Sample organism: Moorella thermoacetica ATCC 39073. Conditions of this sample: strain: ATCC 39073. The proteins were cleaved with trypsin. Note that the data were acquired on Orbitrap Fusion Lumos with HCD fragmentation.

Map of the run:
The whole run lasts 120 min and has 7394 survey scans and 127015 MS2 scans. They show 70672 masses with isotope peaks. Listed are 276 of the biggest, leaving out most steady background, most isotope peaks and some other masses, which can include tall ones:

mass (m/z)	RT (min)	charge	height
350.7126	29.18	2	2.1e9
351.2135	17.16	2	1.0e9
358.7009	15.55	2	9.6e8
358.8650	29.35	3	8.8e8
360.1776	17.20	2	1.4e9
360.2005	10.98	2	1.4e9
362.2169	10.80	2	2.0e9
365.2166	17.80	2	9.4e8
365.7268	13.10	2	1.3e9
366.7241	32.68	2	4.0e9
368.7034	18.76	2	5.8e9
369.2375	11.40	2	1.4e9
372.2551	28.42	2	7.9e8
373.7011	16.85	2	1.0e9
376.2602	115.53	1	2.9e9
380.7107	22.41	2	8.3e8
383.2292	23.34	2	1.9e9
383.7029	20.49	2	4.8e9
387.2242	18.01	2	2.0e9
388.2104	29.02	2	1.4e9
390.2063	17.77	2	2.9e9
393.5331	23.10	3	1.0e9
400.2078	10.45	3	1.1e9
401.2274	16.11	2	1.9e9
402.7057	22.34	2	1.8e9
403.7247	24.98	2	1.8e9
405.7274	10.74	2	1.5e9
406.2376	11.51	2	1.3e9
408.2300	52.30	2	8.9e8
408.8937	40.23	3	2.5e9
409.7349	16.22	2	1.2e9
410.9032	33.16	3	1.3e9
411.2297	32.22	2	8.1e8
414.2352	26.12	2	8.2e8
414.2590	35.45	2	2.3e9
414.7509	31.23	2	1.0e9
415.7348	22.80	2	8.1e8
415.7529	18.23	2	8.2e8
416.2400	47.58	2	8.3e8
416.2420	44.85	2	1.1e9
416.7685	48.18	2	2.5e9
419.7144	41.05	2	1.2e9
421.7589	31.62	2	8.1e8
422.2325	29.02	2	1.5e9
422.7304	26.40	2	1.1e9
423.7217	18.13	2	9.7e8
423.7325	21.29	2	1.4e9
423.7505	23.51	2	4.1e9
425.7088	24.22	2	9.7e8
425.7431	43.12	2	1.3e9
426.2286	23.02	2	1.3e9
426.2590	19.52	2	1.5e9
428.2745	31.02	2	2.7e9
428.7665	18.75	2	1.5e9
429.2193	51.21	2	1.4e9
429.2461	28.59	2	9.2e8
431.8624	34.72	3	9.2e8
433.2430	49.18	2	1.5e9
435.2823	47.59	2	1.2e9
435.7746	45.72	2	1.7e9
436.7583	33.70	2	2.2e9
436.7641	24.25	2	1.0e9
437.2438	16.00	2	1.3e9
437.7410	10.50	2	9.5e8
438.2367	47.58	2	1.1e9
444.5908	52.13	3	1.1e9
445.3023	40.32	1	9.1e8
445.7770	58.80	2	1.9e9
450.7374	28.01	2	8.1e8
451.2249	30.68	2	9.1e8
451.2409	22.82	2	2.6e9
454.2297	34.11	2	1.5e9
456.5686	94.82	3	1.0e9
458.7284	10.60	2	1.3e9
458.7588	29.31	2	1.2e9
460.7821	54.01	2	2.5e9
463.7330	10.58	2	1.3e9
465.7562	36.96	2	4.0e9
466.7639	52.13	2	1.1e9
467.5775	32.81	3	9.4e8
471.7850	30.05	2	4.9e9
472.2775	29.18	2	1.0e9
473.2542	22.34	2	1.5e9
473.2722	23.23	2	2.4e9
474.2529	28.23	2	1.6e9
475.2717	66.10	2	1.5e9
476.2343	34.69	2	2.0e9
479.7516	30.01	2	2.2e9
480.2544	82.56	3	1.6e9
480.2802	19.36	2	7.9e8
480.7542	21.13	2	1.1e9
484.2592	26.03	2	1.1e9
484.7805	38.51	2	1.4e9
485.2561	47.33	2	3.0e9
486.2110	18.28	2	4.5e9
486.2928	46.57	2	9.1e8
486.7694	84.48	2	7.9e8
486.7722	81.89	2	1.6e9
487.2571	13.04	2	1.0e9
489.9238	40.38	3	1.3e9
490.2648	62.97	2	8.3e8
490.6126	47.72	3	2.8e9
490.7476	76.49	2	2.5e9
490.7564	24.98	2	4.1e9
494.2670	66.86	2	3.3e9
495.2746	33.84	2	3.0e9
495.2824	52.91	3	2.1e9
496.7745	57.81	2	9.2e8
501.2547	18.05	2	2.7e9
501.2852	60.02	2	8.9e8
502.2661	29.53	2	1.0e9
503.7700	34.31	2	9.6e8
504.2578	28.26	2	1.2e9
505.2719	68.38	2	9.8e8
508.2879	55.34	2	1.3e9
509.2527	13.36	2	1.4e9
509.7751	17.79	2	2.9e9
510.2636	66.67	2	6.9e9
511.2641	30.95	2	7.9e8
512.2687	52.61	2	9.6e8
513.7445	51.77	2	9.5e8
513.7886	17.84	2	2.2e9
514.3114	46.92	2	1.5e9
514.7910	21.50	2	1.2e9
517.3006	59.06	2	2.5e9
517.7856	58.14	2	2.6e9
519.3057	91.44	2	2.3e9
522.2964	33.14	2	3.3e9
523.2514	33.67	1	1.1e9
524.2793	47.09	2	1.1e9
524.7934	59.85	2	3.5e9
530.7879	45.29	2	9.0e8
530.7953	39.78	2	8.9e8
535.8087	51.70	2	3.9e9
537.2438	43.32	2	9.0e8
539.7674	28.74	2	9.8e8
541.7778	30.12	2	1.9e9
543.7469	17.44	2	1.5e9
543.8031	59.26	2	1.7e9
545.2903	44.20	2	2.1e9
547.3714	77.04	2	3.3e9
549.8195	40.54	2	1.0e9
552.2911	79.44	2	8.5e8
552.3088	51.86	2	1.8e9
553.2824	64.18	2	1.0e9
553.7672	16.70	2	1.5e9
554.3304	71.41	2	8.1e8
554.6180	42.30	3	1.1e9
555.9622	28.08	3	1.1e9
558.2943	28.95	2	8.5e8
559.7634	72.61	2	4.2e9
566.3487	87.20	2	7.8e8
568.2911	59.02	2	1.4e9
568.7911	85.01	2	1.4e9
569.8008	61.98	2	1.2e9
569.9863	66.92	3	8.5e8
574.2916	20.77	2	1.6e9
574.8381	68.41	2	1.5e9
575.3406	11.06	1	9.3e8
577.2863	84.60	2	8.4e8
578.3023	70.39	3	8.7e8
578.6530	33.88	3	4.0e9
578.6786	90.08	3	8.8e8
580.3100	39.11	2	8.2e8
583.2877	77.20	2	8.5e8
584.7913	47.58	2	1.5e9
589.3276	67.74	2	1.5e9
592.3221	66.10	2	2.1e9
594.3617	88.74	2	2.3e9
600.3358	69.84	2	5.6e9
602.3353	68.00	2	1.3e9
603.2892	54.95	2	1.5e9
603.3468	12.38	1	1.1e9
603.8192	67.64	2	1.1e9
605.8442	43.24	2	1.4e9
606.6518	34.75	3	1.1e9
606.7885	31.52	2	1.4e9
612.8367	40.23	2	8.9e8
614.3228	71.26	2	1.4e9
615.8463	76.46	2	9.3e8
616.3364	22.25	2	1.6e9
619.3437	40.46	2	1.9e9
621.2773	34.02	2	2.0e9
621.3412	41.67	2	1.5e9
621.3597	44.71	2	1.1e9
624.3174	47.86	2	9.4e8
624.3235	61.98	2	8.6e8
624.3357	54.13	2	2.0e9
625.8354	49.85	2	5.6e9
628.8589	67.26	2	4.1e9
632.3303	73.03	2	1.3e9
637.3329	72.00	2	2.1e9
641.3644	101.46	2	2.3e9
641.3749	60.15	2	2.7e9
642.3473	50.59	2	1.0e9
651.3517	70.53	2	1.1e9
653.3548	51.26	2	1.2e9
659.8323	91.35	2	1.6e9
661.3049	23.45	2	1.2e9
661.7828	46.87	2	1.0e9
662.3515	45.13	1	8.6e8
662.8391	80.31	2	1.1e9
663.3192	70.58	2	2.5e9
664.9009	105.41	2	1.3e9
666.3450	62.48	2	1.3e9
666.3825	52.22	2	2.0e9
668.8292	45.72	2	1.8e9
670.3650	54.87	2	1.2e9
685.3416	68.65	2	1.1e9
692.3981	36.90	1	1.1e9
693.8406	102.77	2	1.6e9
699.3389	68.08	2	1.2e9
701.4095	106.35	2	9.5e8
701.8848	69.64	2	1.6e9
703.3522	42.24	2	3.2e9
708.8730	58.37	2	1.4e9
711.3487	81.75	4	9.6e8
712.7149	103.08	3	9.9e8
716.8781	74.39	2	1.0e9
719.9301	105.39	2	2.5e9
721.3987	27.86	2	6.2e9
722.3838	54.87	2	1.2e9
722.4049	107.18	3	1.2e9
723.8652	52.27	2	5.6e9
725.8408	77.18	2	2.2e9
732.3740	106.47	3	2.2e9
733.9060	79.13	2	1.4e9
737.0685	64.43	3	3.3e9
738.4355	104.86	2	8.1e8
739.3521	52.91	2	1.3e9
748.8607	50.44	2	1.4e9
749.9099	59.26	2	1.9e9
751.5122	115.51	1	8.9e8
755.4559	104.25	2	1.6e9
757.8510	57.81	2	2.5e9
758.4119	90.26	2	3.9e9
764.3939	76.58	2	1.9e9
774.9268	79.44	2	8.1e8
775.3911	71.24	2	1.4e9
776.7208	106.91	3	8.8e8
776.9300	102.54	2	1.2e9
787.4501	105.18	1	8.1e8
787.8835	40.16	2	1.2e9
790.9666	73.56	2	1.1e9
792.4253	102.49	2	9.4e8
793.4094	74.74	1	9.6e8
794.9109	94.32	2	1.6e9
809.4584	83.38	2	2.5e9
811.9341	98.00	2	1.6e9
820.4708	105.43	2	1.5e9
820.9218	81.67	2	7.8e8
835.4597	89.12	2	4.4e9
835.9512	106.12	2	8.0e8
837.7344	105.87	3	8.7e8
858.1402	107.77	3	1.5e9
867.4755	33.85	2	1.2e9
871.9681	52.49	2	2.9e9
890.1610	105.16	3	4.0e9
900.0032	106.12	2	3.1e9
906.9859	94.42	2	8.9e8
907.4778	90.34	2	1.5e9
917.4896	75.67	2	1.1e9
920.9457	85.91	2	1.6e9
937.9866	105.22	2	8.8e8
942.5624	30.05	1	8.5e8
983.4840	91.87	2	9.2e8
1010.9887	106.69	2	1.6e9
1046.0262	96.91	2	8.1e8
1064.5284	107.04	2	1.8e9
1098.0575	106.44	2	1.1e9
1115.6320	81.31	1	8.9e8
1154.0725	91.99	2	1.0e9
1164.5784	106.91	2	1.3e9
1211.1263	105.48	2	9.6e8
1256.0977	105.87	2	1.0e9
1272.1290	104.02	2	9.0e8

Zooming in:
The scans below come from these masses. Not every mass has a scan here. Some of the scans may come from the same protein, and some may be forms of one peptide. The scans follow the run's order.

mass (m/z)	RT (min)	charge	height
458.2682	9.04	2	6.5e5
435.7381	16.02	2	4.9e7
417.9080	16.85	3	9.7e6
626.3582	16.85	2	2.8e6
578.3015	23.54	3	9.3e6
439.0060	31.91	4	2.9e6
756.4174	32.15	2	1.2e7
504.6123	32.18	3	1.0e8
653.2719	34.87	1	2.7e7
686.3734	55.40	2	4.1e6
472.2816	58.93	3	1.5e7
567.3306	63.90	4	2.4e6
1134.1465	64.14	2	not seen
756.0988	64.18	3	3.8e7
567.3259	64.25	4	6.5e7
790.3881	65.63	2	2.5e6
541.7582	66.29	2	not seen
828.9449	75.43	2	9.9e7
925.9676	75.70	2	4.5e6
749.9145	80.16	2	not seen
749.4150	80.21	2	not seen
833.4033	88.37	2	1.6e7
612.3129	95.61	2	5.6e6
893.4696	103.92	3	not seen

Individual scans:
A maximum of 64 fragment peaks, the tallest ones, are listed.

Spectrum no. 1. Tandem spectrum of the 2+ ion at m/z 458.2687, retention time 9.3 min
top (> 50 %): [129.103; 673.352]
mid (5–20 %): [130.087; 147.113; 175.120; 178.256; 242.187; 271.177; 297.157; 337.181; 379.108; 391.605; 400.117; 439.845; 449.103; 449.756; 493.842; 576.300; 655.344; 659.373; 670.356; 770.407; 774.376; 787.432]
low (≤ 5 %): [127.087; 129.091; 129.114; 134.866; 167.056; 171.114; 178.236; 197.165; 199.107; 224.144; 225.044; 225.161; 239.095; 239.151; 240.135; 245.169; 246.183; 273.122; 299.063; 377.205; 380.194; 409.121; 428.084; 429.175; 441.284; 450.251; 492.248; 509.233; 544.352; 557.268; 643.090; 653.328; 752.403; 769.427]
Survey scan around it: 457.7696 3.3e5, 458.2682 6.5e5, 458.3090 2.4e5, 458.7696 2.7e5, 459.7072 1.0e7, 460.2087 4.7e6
Hits:
#1 KQDGQLVK, very high
Labelled peaks: 129.103: y1-H2O+ | 130.087: y1-NH3+ | 147.113: y1+ | 239.151: b2-H2O+ | 240.135: b2-NH3+ | 246.183: y2+ | 449.756: precursor-NH3++ | 544.352: y5+ | 557.268: b5+ | 653.328: b6-NH3+ | 659.373: y6+ | 670.356: b6+ | 752.403: b7-NH3+ | 769.427: b7+ | 770.407: y7-NH3+ | 787.432: y7+

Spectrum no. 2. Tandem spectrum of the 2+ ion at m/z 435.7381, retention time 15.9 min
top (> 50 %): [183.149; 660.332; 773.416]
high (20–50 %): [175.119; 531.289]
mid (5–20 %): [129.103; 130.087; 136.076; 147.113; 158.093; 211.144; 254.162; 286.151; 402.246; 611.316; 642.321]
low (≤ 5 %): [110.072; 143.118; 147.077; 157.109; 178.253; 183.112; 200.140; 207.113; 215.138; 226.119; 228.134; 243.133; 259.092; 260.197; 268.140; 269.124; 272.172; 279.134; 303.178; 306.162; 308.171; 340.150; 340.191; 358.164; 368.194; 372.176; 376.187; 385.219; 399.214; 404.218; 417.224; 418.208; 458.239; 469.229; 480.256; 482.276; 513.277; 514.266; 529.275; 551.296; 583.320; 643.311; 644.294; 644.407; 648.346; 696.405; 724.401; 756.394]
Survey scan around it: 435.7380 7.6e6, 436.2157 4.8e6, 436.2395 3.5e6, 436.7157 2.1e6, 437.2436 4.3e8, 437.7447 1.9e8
Hits:
#1 PIEEVQR, very high
Labelled peaks: 157.109: y1-H2O+ | 158.093: y1-NH3+ | 175.119: y1+ | 183.149: a2+ | 200.140: internal-VQ-CO | 211.144: b2+ | 215.138: internal-IE-CO | 228.134: internal-VQ | 243.133: internal-IE | 259.092: internal-EE | 286.151: y2-NH3+ | 303.178: y2+ | 340.150: internal-EEV-H2O | 358.164: internal-EEV | 372.176: internal-IEE | 385.219: y3-NH3+ | 402.246: y3+ | 469.229: b4+ | 513.277: y4-H2O+ | 514.266: y4-NH3+ | 531.289: y4+ | 642.321: y5-H2O+ | 643.311: y5-NH3+ | 660.332: y5+ | 756.394: y6-NH3+ | 773.416: y6+

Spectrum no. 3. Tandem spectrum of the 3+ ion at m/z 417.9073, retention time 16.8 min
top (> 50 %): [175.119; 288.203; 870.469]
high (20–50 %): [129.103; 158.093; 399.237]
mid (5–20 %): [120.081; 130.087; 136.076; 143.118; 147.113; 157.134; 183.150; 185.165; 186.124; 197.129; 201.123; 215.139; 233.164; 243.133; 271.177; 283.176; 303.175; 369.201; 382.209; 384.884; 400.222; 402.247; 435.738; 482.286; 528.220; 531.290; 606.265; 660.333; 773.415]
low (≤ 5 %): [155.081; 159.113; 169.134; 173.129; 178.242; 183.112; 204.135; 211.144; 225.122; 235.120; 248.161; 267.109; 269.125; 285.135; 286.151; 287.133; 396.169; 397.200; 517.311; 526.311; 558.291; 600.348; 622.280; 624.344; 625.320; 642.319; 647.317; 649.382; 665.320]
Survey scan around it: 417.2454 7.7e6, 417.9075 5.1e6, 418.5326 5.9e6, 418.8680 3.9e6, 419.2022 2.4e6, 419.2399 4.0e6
Compared with scan 2, the neutral mass is about 381.24 Da heavier. Shared peaks include that scan's y1+, y2+, y3+, y4+, y5+ and y6+.
Hits:
#1 VPGKPIEEVQR, very high
Labelled peaks: 158.093: y1-NH3+ | 169.134: a2+ | 175.119: y1+ | 183.112: b4-NH3++ | 197.129: b2+ | 283.176: internal-PGK | 286.151: y2-NH3+ | 303.175: y2+ | 384.884: y10+++ | 402.247: y3+ | 435.738: y7++ | 531.290: y4+ | 642.319: y5-H2O+ | 660.333: y5+ | 773.415: y6+ | 870.469: y7+

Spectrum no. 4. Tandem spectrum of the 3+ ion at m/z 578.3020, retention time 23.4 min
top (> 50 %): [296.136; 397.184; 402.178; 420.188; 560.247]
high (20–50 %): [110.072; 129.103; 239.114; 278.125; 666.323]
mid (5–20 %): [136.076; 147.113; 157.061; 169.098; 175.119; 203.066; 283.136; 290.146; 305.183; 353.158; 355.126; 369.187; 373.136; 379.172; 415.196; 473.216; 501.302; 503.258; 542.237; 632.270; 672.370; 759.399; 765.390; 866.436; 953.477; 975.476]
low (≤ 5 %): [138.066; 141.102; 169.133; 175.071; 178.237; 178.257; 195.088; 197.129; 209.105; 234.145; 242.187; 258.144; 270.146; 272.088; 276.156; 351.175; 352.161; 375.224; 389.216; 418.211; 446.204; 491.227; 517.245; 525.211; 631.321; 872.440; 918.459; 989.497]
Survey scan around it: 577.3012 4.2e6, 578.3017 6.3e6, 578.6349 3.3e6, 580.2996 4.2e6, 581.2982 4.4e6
Hits: unidentified

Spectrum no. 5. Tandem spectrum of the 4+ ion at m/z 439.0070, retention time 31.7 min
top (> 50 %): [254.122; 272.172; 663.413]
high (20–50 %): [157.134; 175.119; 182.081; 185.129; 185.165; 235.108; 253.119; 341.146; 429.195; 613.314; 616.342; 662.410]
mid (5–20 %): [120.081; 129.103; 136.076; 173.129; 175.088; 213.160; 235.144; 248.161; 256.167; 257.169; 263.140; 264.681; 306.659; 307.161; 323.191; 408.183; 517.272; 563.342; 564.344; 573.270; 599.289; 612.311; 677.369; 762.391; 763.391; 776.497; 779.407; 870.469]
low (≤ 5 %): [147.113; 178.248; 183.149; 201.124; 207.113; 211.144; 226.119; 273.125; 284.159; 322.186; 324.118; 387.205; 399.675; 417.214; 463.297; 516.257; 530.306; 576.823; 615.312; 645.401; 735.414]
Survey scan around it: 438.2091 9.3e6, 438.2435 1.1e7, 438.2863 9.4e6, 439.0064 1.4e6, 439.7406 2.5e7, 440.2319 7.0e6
Hits: none found

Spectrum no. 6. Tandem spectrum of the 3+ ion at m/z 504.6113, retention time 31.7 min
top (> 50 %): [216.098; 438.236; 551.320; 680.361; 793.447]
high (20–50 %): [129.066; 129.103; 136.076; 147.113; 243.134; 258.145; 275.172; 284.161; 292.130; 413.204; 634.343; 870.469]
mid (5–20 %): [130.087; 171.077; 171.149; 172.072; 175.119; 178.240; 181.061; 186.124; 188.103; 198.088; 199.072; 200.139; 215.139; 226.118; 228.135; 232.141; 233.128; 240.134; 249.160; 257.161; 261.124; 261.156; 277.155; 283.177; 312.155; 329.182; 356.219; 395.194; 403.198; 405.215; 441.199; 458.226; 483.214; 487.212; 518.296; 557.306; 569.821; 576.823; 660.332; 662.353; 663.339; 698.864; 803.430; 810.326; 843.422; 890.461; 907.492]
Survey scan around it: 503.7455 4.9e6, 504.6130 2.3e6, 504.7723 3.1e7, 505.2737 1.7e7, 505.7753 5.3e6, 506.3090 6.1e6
Against scan 3, the neutral mass is about 260.11 Da heavier. The peaks in common include scan 3's y1+, y5+ and y7+.
Hits:
#1 PYVPGKPIEEVQR, low
Labelled peaks: 136.076: immonium Y | 175.119: y1+ | 233.128: a2+ | 261.124: b2+ | 576.823: y10++ | 660.332: y5+ | 870.469: y7+

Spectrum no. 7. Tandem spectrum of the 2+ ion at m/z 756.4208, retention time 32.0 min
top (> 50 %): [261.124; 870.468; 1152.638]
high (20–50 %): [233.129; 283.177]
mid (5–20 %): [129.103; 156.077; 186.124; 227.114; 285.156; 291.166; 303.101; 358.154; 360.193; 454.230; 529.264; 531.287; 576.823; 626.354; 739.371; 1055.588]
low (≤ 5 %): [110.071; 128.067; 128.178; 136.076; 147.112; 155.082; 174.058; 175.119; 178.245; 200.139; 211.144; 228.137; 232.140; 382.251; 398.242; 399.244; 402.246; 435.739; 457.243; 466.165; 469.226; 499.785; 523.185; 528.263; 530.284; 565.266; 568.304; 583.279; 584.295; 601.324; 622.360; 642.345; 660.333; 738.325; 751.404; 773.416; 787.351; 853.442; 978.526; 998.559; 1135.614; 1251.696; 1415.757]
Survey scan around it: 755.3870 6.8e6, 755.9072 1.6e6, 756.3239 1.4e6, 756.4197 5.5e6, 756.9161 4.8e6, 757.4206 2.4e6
Compared with scan 3, the neutral mass is about 260.13 Da heavier. Shared peaks include that scan's y1+, y3+, y4+, y5+, y6+, y7+ and y7++.
Hits:
#1 PYVPGKPIEEVQR, high
Labelled peaks: 136.076: immonium Y | 155.082: internal-PG | 175.119: y1+ | 186.124: internal-GK | 200.139: internal-VQ-CO | 211.144: internal-PI | 228.137: internal-VQ | 233.129: a2+ | 261.124: b2+ | 283.177: internal-PGK | 360.193: b3+ | 402.246: y3+ | 435.739: y7++ | 457.243: b4+ | 469.226: internal-PIEE | 499.785: y8++ | 531.287: y4+ | 568.304: y10-NH3++ | 576.823: y10++ | 622.360: internal-PGKPIE | 626.354: y11++ | 660.333: y5+ | 773.416: y6+ | 853.442: y7-NH3+ | 870.468: y7+ | 998.559: y8+ | 1055.588: y9+ | 1135.614: y10-NH3+ | 1152.638: y10+ | 1251.696: y11+

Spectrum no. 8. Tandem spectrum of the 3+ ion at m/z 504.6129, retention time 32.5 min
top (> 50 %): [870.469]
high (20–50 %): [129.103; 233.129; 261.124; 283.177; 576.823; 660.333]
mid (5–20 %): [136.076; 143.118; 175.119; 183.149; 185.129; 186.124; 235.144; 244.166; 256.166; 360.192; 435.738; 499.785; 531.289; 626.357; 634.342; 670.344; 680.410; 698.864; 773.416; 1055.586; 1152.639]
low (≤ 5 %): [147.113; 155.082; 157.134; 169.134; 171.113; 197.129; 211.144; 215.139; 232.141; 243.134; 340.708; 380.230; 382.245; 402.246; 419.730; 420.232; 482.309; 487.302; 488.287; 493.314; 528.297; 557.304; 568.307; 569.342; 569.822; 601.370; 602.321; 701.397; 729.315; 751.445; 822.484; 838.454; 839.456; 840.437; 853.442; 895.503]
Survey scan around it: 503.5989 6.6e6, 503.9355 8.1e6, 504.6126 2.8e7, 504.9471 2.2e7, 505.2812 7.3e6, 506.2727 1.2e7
Same neutral mass as scan 7, at another charge and at about the same time. Shared peaks include that scan's y6+, y7+, y7++, y8++, y9+, y10+, y10++ and y11++.
Hits:
#1 PYVPGKPIEEVQR, very high
Labelled peaks: 136.076: immonium Y | 155.082: internal-PG | 169.134: internal-VP-CO | 175.119: y1+ | 183.149: internal-PI-CO | 186.124: internal-GK | 197.129: internal-VP | 211.144: internal-PI | 215.139: internal-IE-CO | 233.129: a2+ | 243.134: internal-IE | 261.124: b2+ | 283.177: internal-PGK | 360.192: b3+ | 380.230: internal-PGKP | 382.245: internal-VPGK | 402.246: y3+ | 435.738: y7++ | 493.314: internal-PGKPI | 499.785: y8++ | 528.297: y9++ | 531.289: y4+ | 568.307: y10-NH3++ | 576.823: y10++ | 626.357: y11++ | 660.333: y5+ | 773.416: y6+ | 853.442: y7-NH3+ | 870.469: y7+ | 1055.586: y9+ | 1152.639: y10+

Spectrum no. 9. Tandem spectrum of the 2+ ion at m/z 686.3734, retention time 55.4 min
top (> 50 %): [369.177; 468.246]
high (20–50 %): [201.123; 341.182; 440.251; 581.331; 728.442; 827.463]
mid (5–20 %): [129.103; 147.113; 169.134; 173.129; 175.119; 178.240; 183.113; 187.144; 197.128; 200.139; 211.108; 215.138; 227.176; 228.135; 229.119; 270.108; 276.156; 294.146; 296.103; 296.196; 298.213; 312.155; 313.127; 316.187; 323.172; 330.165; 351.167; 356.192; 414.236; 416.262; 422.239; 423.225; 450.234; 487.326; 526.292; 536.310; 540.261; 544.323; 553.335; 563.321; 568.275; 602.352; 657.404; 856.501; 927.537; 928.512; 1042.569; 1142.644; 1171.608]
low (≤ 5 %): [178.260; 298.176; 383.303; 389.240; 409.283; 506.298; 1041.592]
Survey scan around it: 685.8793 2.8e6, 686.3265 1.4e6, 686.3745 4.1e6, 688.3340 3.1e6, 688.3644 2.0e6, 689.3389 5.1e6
Hits:
#1 SLEDAQAIQAAVR, high
Labelled peaks: 173.129: a2+ | 175.119: y1+ | 183.113: b2-H2O+ | 201.123: b2+ | 312.155: b3-H2O+ | 330.165: b3+ | 416.262: y4+ | 544.323: y5+ | 657.404: y6+ | 728.442: y7+ | 856.501: y8+ | 927.537: y9+ | 1042.569: y10+ | 1171.608: y11+

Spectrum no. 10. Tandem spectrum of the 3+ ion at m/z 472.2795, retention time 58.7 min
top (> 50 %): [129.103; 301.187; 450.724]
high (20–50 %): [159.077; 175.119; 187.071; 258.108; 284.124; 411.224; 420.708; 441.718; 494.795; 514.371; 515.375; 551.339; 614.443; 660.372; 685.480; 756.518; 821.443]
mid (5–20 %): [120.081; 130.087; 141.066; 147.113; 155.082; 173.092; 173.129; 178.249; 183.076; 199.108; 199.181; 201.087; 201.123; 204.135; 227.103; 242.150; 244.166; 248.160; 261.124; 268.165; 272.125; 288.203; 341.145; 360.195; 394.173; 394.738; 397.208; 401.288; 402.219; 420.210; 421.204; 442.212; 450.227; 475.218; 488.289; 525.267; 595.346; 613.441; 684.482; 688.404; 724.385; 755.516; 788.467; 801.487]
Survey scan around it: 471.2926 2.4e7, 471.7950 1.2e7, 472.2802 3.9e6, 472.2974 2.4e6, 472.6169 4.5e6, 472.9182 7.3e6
Hits:
#1 EAILSIKPYVPGK, very high
Labelled peaks: 129.103: y1-H2O+ | 130.087: y1-NH3+ | 147.113: y1+ | 173.092: a2+ | 183.076: b2-H2O+ | 201.087: b2+ | 204.135: y2+ | 301.187: y3+ | 360.195: internal-PYV | 394.738: y7++ | 488.289: internal-KPYV | 494.795: y9++ | 551.339: y10++ | 660.372: y6+ | 788.467: y7+

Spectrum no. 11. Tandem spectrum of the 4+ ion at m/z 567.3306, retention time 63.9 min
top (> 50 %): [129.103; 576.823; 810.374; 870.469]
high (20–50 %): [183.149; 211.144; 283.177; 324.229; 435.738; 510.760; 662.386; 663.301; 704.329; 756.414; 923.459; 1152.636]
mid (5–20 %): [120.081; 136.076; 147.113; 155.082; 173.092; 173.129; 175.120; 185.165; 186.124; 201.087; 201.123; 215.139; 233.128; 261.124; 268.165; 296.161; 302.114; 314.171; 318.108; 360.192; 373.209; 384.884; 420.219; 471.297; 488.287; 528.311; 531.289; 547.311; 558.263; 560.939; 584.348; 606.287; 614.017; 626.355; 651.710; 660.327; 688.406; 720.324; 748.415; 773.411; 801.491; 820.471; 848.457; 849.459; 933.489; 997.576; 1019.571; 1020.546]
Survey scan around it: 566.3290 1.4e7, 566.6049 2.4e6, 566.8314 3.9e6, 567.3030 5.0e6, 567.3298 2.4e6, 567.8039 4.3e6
Compared with scan 7, this peptide measures about 754.47 Da heavier. Shared peaks include that scan's y4+, y5+, y6+, y7+, y7++, y10+, y10++ and y11++.
Hits:
#1 EAILSIKPYVPGKPIEEVQR, high
Labelled peaks: 136.076: immonium Y | 173.092: a2+ | 175.120: y1+ | 201.087: b2+ | 283.177: internal-PGK | 296.161: b3-H2O+ | 314.171: b3+ | 360.192: internal-PYV | 384.884: y10+++ | 435.738: y7++ | 488.287: internal-KPYV | 531.289: y4+ | 547.311: y14+++ | 576.823: y10++ | 614.017: y16+++ | 626.355: y11++ | 651.710: y17+++ | 660.327: y5+ | 756.414: y13++ | 773.411: y6+ | 820.471: y14++ | 870.469: y7+ | 997.576: b9-H2O+ | 1152.636: y10+

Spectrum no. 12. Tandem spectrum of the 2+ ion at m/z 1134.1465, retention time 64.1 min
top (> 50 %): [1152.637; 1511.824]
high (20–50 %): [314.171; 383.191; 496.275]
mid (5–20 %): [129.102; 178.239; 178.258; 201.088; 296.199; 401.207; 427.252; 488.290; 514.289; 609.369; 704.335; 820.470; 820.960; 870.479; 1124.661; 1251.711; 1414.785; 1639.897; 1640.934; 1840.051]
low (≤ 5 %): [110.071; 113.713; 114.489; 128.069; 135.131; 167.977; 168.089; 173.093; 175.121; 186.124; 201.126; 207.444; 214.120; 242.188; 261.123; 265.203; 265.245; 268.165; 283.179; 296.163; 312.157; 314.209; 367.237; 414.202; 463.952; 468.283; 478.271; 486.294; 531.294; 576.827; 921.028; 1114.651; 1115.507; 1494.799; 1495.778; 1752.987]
Hits:
#1 EAILSIKPYVPGKPIEEVQR picked at isotope +1, very high
Labelled peaks: 173.093: a2+ | 175.121: y1+ | 186.124: internal-GK | 201.088: b2+ | 201.126: internal-LS | 242.188: internal-IK | 261.123: internal-PY | 283.179: internal-PGK | 296.163: b3-H2O+ | 296.199: internal-ILS-H2O | 314.171: b3+ | 314.209: internal-ILS | 427.252: b4+ | 468.283: internal-KPIE | 486.294: a5+ | 488.290: internal-KPYV | 496.275: b5-H2O+ | 514.289: b5+ | 531.294: y4+ | 576.827: y10++ | 609.369: b6-H2O+ | 820.470: y14++ | 870.479: y7+ | 1114.651: b10+ | 1124.661: precursor-H2O++ | 1152.637: y10+ | 1251.711: y11+ | 1414.785: y12+ | 1494.799: y13-NH3+ | 1511.824: y13+ | 1639.897: y14+ | 1752.987: y15+ | 1840.051: y16+

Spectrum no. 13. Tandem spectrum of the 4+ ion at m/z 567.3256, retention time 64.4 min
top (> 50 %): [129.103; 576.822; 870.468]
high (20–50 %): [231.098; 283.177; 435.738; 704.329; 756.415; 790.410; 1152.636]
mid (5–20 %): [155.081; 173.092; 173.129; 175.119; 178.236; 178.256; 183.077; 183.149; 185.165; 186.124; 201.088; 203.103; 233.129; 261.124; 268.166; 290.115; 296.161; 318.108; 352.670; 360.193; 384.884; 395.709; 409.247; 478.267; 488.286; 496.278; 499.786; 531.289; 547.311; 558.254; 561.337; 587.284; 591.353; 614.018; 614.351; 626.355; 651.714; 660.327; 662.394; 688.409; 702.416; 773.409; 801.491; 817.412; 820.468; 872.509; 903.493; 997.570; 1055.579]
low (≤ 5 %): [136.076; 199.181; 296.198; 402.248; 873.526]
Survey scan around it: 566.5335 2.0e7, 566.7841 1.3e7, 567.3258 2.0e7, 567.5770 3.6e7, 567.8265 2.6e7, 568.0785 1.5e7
Same precursor as scan 11 and at about the same time. The peaks in common include scan 11's y10++, y10+++, y11++, y13++, y14++, y14+++, y16+++ and y17+++.
Hits:
#1 EAILSIKPYVPGKPIEEVQR, very high
Labelled peaks: 136.076: immonium Y | 155.081: internal-PG | 173.092: a2+ | 175.119: y1+ | 183.077: b2-H2O+ | 186.124: internal-GK | 201.088: b2+ | 233.129: internal-PY-CO | 261.124: internal-PY | 283.177: internal-PGK | 296.161: b3-H2O+ | 360.193: internal-PYV | 384.884: y10+++ | 402.248: y3+ | 409.247: b4-H2O+ | 435.738: y7++ | 488.286: internal-KPYV | 496.278: b5-H2O+ | 499.786: y8++ | 531.289: y4+ | 547.311: y14+++ | 576.822: y10++ | 614.018: y16+++ | 614.351: y16+++ isotope | 626.355: y11++ | 651.714: y17+++ | 660.327: y5+ | 756.415: y13++ | 773.409: y6+ | 820.468: y14++ | 870.468: y7+ | 997.570: b9-H2O+ | 1055.579: y9+ | 1152.636: y10+

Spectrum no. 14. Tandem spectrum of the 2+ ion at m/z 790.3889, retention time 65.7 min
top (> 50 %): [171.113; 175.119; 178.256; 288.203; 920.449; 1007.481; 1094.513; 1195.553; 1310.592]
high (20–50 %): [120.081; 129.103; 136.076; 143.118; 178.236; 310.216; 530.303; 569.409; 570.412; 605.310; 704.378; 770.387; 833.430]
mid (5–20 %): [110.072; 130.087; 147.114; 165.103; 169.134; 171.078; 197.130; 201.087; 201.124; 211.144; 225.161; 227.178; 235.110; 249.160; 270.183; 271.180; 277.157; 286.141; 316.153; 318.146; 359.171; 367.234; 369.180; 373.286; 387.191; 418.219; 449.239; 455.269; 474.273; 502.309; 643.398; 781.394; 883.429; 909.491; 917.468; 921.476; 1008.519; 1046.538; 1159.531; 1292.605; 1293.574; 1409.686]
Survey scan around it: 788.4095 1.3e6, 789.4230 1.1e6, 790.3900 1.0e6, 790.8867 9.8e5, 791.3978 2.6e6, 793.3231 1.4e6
Hits:
#1 VAVDTSSSEVMADLR, very high
Labelled peaks: 143.118: a2+ | 171.113: b2+ | 175.119: y1+ | 270.183: b3+ | 271.180: y2-NH3+ | 286.141: internal-AVD | 288.203: y2+ | 316.153: internal-VDT | 387.191: internal-AVDT | 474.273: y4+ | 605.310: y5+ | 704.378: y6+ | 833.430: y7+ | 920.449: y8+ | 1007.481: y9+ | 1094.513: y10+ | 1159.531: b12-H2O+ | 1195.553: y11+ | 1293.574: y12-NH3+ | 1310.592: y12+

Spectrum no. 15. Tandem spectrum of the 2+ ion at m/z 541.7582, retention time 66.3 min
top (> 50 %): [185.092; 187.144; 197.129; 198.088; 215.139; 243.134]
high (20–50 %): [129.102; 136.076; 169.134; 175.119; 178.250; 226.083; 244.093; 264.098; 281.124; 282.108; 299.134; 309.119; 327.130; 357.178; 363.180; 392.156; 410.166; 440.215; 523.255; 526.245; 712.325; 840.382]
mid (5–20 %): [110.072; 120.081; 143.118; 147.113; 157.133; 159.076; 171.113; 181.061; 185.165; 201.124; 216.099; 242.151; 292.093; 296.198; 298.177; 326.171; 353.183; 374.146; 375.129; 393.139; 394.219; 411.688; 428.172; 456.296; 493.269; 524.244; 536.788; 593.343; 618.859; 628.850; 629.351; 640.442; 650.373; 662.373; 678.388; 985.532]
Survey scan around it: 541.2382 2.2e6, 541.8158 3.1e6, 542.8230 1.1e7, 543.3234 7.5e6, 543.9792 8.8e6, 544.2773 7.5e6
Hits:
#1 EIQWYGMR, high
Labelled peaks: 136.076: immonium Y | 175.119: y1+ | 215.139: a2+ | 243.134: b2+ | 353.183: b3-H2O+ | 363.180: y3+ | 526.245: y4+ | 712.325: y5+ | 840.382: y6+

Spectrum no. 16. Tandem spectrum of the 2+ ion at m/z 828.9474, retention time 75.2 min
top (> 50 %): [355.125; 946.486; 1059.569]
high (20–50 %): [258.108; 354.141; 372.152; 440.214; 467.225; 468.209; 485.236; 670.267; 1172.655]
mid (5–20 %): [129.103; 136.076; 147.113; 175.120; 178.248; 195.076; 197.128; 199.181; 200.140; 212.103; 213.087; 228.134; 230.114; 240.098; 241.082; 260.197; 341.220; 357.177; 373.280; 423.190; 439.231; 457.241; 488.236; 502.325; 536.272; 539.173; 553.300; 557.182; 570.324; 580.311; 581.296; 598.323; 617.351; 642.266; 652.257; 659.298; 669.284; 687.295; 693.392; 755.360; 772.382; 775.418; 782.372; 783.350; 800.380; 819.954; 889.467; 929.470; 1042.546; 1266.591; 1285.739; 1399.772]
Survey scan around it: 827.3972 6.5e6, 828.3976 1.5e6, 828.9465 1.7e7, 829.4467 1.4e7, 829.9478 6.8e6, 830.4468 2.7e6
Hits:
#1 QENLIIGNGTDEILK, very high
Labelled peaks: 129.103: y1-H2O+ | 147.113: y1+ | 200.140: internal-NL-CO | 228.134: internal-NL | 230.114: a2+ | 240.098: b2-H2O+ | 241.082: b2-NH3+ | 258.108: b2+ | 260.197: y2+ | 341.220: internal-NLI | 354.141: b3-H2O+ | 355.125: b3-NH3+ | 357.177: internal-ENL | 372.152: b3+ | 373.280: y3+ | 457.241: a4+ | 467.225: b4-H2O+ | 468.209: b4-NH3+ | 485.236: b4+ | 502.325: y4+ | 570.324: a5+ | 580.311: b5-H2O+ | 581.296: b5-NH3+ | 598.323: b5+ | 617.351: y5+ | 693.392: b6-H2O+ | 775.418: y7+ | 889.467: y8+ | 946.486: y9+ | 1042.546: y10-NH3+ | 1059.569: y10+ | 1172.655: y11+ | 1266.591: b12-H2O+ | 1285.739: y12+ | 1399.772: y13+

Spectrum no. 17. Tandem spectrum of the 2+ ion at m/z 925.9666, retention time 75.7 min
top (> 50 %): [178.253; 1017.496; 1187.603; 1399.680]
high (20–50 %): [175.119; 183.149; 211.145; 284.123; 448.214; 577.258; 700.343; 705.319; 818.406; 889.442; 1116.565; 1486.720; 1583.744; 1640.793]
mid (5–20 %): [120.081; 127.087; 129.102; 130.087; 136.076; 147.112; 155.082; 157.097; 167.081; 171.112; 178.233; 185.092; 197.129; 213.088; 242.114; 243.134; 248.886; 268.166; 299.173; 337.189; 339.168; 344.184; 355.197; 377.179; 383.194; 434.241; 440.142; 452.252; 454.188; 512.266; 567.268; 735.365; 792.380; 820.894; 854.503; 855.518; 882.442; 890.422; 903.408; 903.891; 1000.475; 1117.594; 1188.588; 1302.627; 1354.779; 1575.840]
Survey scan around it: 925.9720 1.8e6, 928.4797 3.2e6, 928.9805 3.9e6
Hits:
#1 PLGPSPDAVQALQEASDR, very high
Labelled peaks: 127.087: internal-GP-CO | 155.082: internal-GP | 157.097: internal-PS-CO | 167.081: internal-PS-H2O | 171.112: internal-LG | 175.119: y1+ | 183.149: a2+ | 185.092: internal-PS | 211.145: b2+ | 213.088: internal-PD | 242.114: internal-GPS | 268.166: b3+ | 284.123: internal-PDA | 299.173: internal-AVQ | 339.168: internal-GPSP | 355.197: internal-LGPS | 377.179: y3+ | 383.194: internal-PDAV | 434.241: b5-H2O+ | 448.214: y4+ | 452.252: b5+ | 577.258: y5+ | 700.343: y13++ | 705.319: y6+ | 735.365: b8+ | 792.380: y15++ | 818.406: y7+ | 820.894: y16++ | 889.442: y8+ | 1000.475: y9-NH3+ | 1017.496: y9+ | 1116.565: y10+ | 1187.603: y11+ | 1302.627: y12+ | 1399.680: y13+ | 1486.720: y14+ | 1583.744: y15+ | 1640.793: y16+

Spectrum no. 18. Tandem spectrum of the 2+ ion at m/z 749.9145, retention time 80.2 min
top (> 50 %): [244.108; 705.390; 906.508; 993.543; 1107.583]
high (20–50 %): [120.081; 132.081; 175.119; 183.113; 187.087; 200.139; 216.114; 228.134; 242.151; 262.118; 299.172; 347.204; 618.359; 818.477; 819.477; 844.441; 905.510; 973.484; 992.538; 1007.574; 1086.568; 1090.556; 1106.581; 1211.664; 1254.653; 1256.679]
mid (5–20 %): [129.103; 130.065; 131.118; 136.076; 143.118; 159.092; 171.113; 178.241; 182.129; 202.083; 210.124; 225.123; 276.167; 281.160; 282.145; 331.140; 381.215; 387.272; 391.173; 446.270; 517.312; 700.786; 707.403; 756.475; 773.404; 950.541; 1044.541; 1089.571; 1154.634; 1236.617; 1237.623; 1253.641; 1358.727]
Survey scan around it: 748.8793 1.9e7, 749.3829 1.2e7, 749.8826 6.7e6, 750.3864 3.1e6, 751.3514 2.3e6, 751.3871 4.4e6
Hits:
#1 IQGLLEAGWQQVR picked at isotope +1, very high
Labelled peaks: 159.092: immonium W | 175.119: y1+ | 225.123: b2-NH3+ | 242.151: b2+ | 281.160: b3-H2O+ | 282.145: b3-NH3+ | 299.172: b3+ | 707.403: b7-H2O+ | 773.404: y6+ | 844.441: y7+ | 973.484: y8+ | 1086.568: y9+ | 1256.679: y11+

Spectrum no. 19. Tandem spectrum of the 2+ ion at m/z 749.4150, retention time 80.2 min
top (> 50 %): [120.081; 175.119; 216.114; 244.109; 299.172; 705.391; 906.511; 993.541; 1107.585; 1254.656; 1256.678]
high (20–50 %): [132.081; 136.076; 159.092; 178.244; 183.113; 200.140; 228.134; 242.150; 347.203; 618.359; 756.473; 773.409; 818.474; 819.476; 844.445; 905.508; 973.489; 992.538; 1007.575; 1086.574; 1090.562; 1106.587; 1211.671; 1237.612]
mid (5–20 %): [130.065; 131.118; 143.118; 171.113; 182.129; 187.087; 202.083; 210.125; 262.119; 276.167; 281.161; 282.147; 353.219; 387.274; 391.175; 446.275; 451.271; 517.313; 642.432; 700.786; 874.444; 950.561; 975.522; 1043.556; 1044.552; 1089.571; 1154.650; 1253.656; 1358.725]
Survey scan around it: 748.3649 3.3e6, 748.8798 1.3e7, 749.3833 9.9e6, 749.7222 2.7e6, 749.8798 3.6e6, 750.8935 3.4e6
Hits:
#1 IQGLLEAGWQQVR, very high
Labelled peaks: 159.092: immonium W | 175.119: y1+ | 242.150: b2+ | 281.161: b3-H2O+ | 282.147: b3-NH3+ | 299.172: b3+ | 773.409: y6+ | 844.445: y7+ | 973.489: y8+ | 1086.574: y9+ | 1256.678: y11+
Likely co-fragmented peptide: GWFNSSLSTAVATR/2 at m/z 748.88, with 244.109: b2+ | 276.167: y2+ | 347.203: y3+ | 391.175: b3+ | 446.275: y4+ | 517.313: y5+ | 618.359: y6+ | 705.391: y7+ | 818.474: y8+ | 905.508: y9+ | 992.538: y10+ | 1106.587: y11+ | 1253.656: y12+

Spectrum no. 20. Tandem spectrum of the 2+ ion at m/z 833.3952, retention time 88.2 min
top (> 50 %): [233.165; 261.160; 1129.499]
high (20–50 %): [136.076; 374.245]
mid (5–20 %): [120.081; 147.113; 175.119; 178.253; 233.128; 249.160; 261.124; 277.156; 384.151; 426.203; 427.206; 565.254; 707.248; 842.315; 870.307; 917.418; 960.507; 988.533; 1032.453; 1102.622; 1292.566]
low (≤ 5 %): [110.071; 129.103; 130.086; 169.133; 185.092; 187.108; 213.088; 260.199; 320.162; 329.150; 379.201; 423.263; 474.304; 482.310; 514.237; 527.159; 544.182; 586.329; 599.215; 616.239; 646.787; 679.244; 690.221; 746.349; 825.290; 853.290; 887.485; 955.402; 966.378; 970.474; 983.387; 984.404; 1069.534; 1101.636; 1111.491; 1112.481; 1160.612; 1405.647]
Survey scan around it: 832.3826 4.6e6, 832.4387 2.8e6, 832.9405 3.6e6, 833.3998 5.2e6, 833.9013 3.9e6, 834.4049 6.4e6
Hits:
#1 IFLYPDGNC[Carbamidomethyl]YYLK, high
Labelled peaks: 120.081: immonium F | 129.103: y1-H2O+ | 130.086: y1-NH3+ | 136.076: immonium Y | 147.113: y1+ | 185.092: internal-PD-CO | 213.088: internal-PD | 233.128: internal-YP-CO | 233.165: a2+ | 249.160: internal-LY-CO | 260.199: y2+ | 261.124: internal-YP | 261.160: b2+ | 277.156: internal-LY | 374.245: b3+ | 384.151: internal-PDGN | 423.263: y3+ | 544.182: internal-PDGNC[Carbamidomethyl] | 565.254: y9++ | 586.329: y4+ | 646.787: y10++ | 707.248: internal-PDGNC[Carbamidomethyl]Y | 746.349: y5+ | 917.418: y7+ | 1032.453: y8+ | 1111.491: y9-H2O+ | 1112.481: y9-NH3+ | 1129.499: y9+ | 1292.566: y10+ | 1405.647: y11+

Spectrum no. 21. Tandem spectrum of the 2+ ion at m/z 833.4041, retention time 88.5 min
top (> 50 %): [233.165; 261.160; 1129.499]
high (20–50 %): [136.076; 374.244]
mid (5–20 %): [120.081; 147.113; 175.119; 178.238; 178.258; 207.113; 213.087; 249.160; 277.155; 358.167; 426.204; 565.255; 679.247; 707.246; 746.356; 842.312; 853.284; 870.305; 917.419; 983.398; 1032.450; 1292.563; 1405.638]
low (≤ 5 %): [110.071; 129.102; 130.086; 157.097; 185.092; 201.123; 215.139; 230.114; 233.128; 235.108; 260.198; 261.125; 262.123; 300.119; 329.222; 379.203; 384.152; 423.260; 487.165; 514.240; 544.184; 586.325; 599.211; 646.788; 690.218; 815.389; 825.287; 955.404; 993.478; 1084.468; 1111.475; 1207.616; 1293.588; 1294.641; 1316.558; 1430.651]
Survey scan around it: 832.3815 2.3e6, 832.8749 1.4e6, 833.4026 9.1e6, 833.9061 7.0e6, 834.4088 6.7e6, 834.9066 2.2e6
Same precursor as scan 20 and at about the same time. Recurring here: that scan's y5+, y7+, y8+, y9+, y9++, y10+, y10++ and y11+.
Hits:
#1 IFLYPDGNC[Carbamidomethyl]YYLK, very high
Labelled peaks: 120.081: immonium F | 129.102: y1-H2O+ | 130.086: y1-NH3+ | 136.076: immonium Y | 147.113: y1+ | 185.092: internal-PD-CO | 213.087: internal-PD | 233.128: internal-YP-CO | 233.165: a2+ | 249.160: internal-LY-CO | 260.198: y2+ | 261.125: internal-YP | 261.160: b2+ | 277.155: internal-LY | 374.244: b3+ | 384.152: internal-PDGN | 423.260: y3+ | 487.165: internal-C[Carbamidomethyl]YY | 544.184: internal-PDGNC[Carbamidomethyl] | 565.255: y9++ | 586.325: y4+ | 646.788: y10++ | 707.246: internal-PDGNC[Carbamidomethyl]Y | 746.356: y5+ | 917.419: y7+ | 1032.450: y8+ | 1129.499: y9+ | 1292.563: y10+ | 1405.638: y11+

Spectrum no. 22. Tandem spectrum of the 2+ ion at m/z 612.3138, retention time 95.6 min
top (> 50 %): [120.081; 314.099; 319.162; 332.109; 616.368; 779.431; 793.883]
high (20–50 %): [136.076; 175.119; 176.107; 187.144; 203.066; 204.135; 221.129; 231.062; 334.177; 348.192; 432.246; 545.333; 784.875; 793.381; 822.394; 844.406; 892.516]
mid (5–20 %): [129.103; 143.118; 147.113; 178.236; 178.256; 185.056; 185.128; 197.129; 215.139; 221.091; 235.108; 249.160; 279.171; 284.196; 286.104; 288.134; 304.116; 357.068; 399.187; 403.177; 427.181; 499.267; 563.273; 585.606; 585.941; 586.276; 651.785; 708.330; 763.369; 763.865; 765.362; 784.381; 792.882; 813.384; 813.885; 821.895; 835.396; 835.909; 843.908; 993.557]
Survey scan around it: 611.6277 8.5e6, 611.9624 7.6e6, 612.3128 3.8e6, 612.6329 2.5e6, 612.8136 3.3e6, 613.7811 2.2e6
Hits:
#1 DDTLYALIDGK, very high
Labelled peaks: 129.103: y1-H2O+ | 136.076: immonium Y | 147.113: y1+ | 185.128: internal-AL | 187.144: internal-TL-CO | 197.129: internal-TL-H2O | 203.066: a2+ | 204.135: y2+ | 215.139: internal-TL | 231.062: b2+ | 235.108: internal-YA | 304.116: a3+ | 314.099: b3-H2O+ | 319.162: y3+ | 332.109: b3+ | 348.192: internal-LYA | 427.181: b4-H2O+ | 432.246: y4+ | 545.333: y5+ | 616.368: y6+ | 779.431: y7+ | 892.516: y8+ | 993.557: y9+

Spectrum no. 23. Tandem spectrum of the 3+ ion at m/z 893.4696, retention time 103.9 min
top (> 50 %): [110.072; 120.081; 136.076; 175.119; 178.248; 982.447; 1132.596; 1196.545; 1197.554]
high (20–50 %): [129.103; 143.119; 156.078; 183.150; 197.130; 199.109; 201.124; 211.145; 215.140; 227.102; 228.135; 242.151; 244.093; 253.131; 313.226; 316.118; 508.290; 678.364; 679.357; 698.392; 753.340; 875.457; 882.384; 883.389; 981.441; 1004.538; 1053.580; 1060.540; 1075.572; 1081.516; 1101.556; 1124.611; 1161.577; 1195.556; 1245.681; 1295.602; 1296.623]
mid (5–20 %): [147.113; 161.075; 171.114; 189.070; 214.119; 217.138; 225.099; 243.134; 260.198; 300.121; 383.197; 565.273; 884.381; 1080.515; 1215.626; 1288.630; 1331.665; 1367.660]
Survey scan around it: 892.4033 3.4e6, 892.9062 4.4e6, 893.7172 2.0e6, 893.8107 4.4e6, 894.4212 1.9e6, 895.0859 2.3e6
Hits:
#1 LSGHLPGEYFIPEIAGANLPLTPDR picked at isotope +1, moderate
Labelled peaks: 110.072: immonium H | 120.081: immonium F | 136.076: immonium Y | 175.119: y1+ | 201.124: b2+ | 242.151: internal-IAG | 508.290: b5+ | 698.392: y6+ | 1053.580: y10+ | 1101.556: b10+ | 1124.611: y11+

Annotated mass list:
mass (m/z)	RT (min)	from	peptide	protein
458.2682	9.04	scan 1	KQDGQLVK	rpmA
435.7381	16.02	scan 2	PIEEVQR	hisC
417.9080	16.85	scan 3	VPGKPIEEVQR	hisC
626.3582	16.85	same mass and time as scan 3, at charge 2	VPGKPIEEVQR	hisC
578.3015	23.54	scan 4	unknown	-
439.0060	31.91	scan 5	unknown	-
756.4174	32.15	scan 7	PYVPGKPIEEVQR	hisC
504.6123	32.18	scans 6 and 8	PYVPGKPIEEVQR	hisC
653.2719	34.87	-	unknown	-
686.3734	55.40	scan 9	SLEDAQAIQAAVR	BREX-1 system phosphatase PglZ type B (Q2RGB5)
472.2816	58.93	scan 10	EAILSIKPYVPGK	hisC
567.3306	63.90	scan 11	EAILSIKPYVPGKPIEEVQR	hisC
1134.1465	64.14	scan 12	EAILSIKPYVPGKPIEEVQR picked at isotope +1	hisC
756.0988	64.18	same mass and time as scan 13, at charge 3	EAILSIKPYVPGKPIEEVQR	hisC
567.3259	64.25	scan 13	EAILSIKPYVPGKPIEEVQR	hisC
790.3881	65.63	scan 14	VAVDTSSSEVMADLR	BREX-1 system phosphatase PglZ type B (Q2RGB5)
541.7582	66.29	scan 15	EIQWYGMR	BREX-1 system phosphatase PglZ type B (Q2RGB5)
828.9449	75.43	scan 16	QENLIIGNGTDEILK	hisC
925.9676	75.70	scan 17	PLGPSPDAVQALQEASDR	hisC
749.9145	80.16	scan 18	IQGLLEAGWQQVR picked at isotope +1	BREX-1 system phosphatase PglZ type B (Q2RGB5)
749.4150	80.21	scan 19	IQGLLEAGWQQVR	BREX-1 system phosphatase PglZ type B (Q2RGB5)
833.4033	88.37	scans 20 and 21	IFLYPDGNC[Carbamidomethyl]YYLK	hisC
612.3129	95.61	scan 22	DDTLYALIDGK	rpmA
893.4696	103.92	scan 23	LSGHLPGEYFIPEIAGANLPLTPDR picked at isotope +1 (uncertain)	BREX-1 system phosphatase PglZ type B (Q2RGB5), if the peptide is right

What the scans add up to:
- Scans 1 and 22: 2 peptides of Large ribosomal subunit protein bL27 (rpmA, Q2RL00). These scans cover residues 32-39 and 63-73 of its 90 residues.
- Scans 2, 3, 7, 8, 10, 11, 12, 13, 16, 17, 20 and 21: 8 peptides of Histidinol-phosphate aminotransferase (hisC, Q2RL44). These scans cover residues 30-49, 65-95 and 106-120 of its 386 residues. Scan 6 may belong here too.
- Scans 9, 14, 15, 18 and 19: 4 peptides of BREX-1 system phosphatase PglZ type B (Moth_2237, Q2RGB5). These scans cover residues 397-409, 588-600, 701-708 and 711-725 of its 784 residues. Scan 23 may belong here too.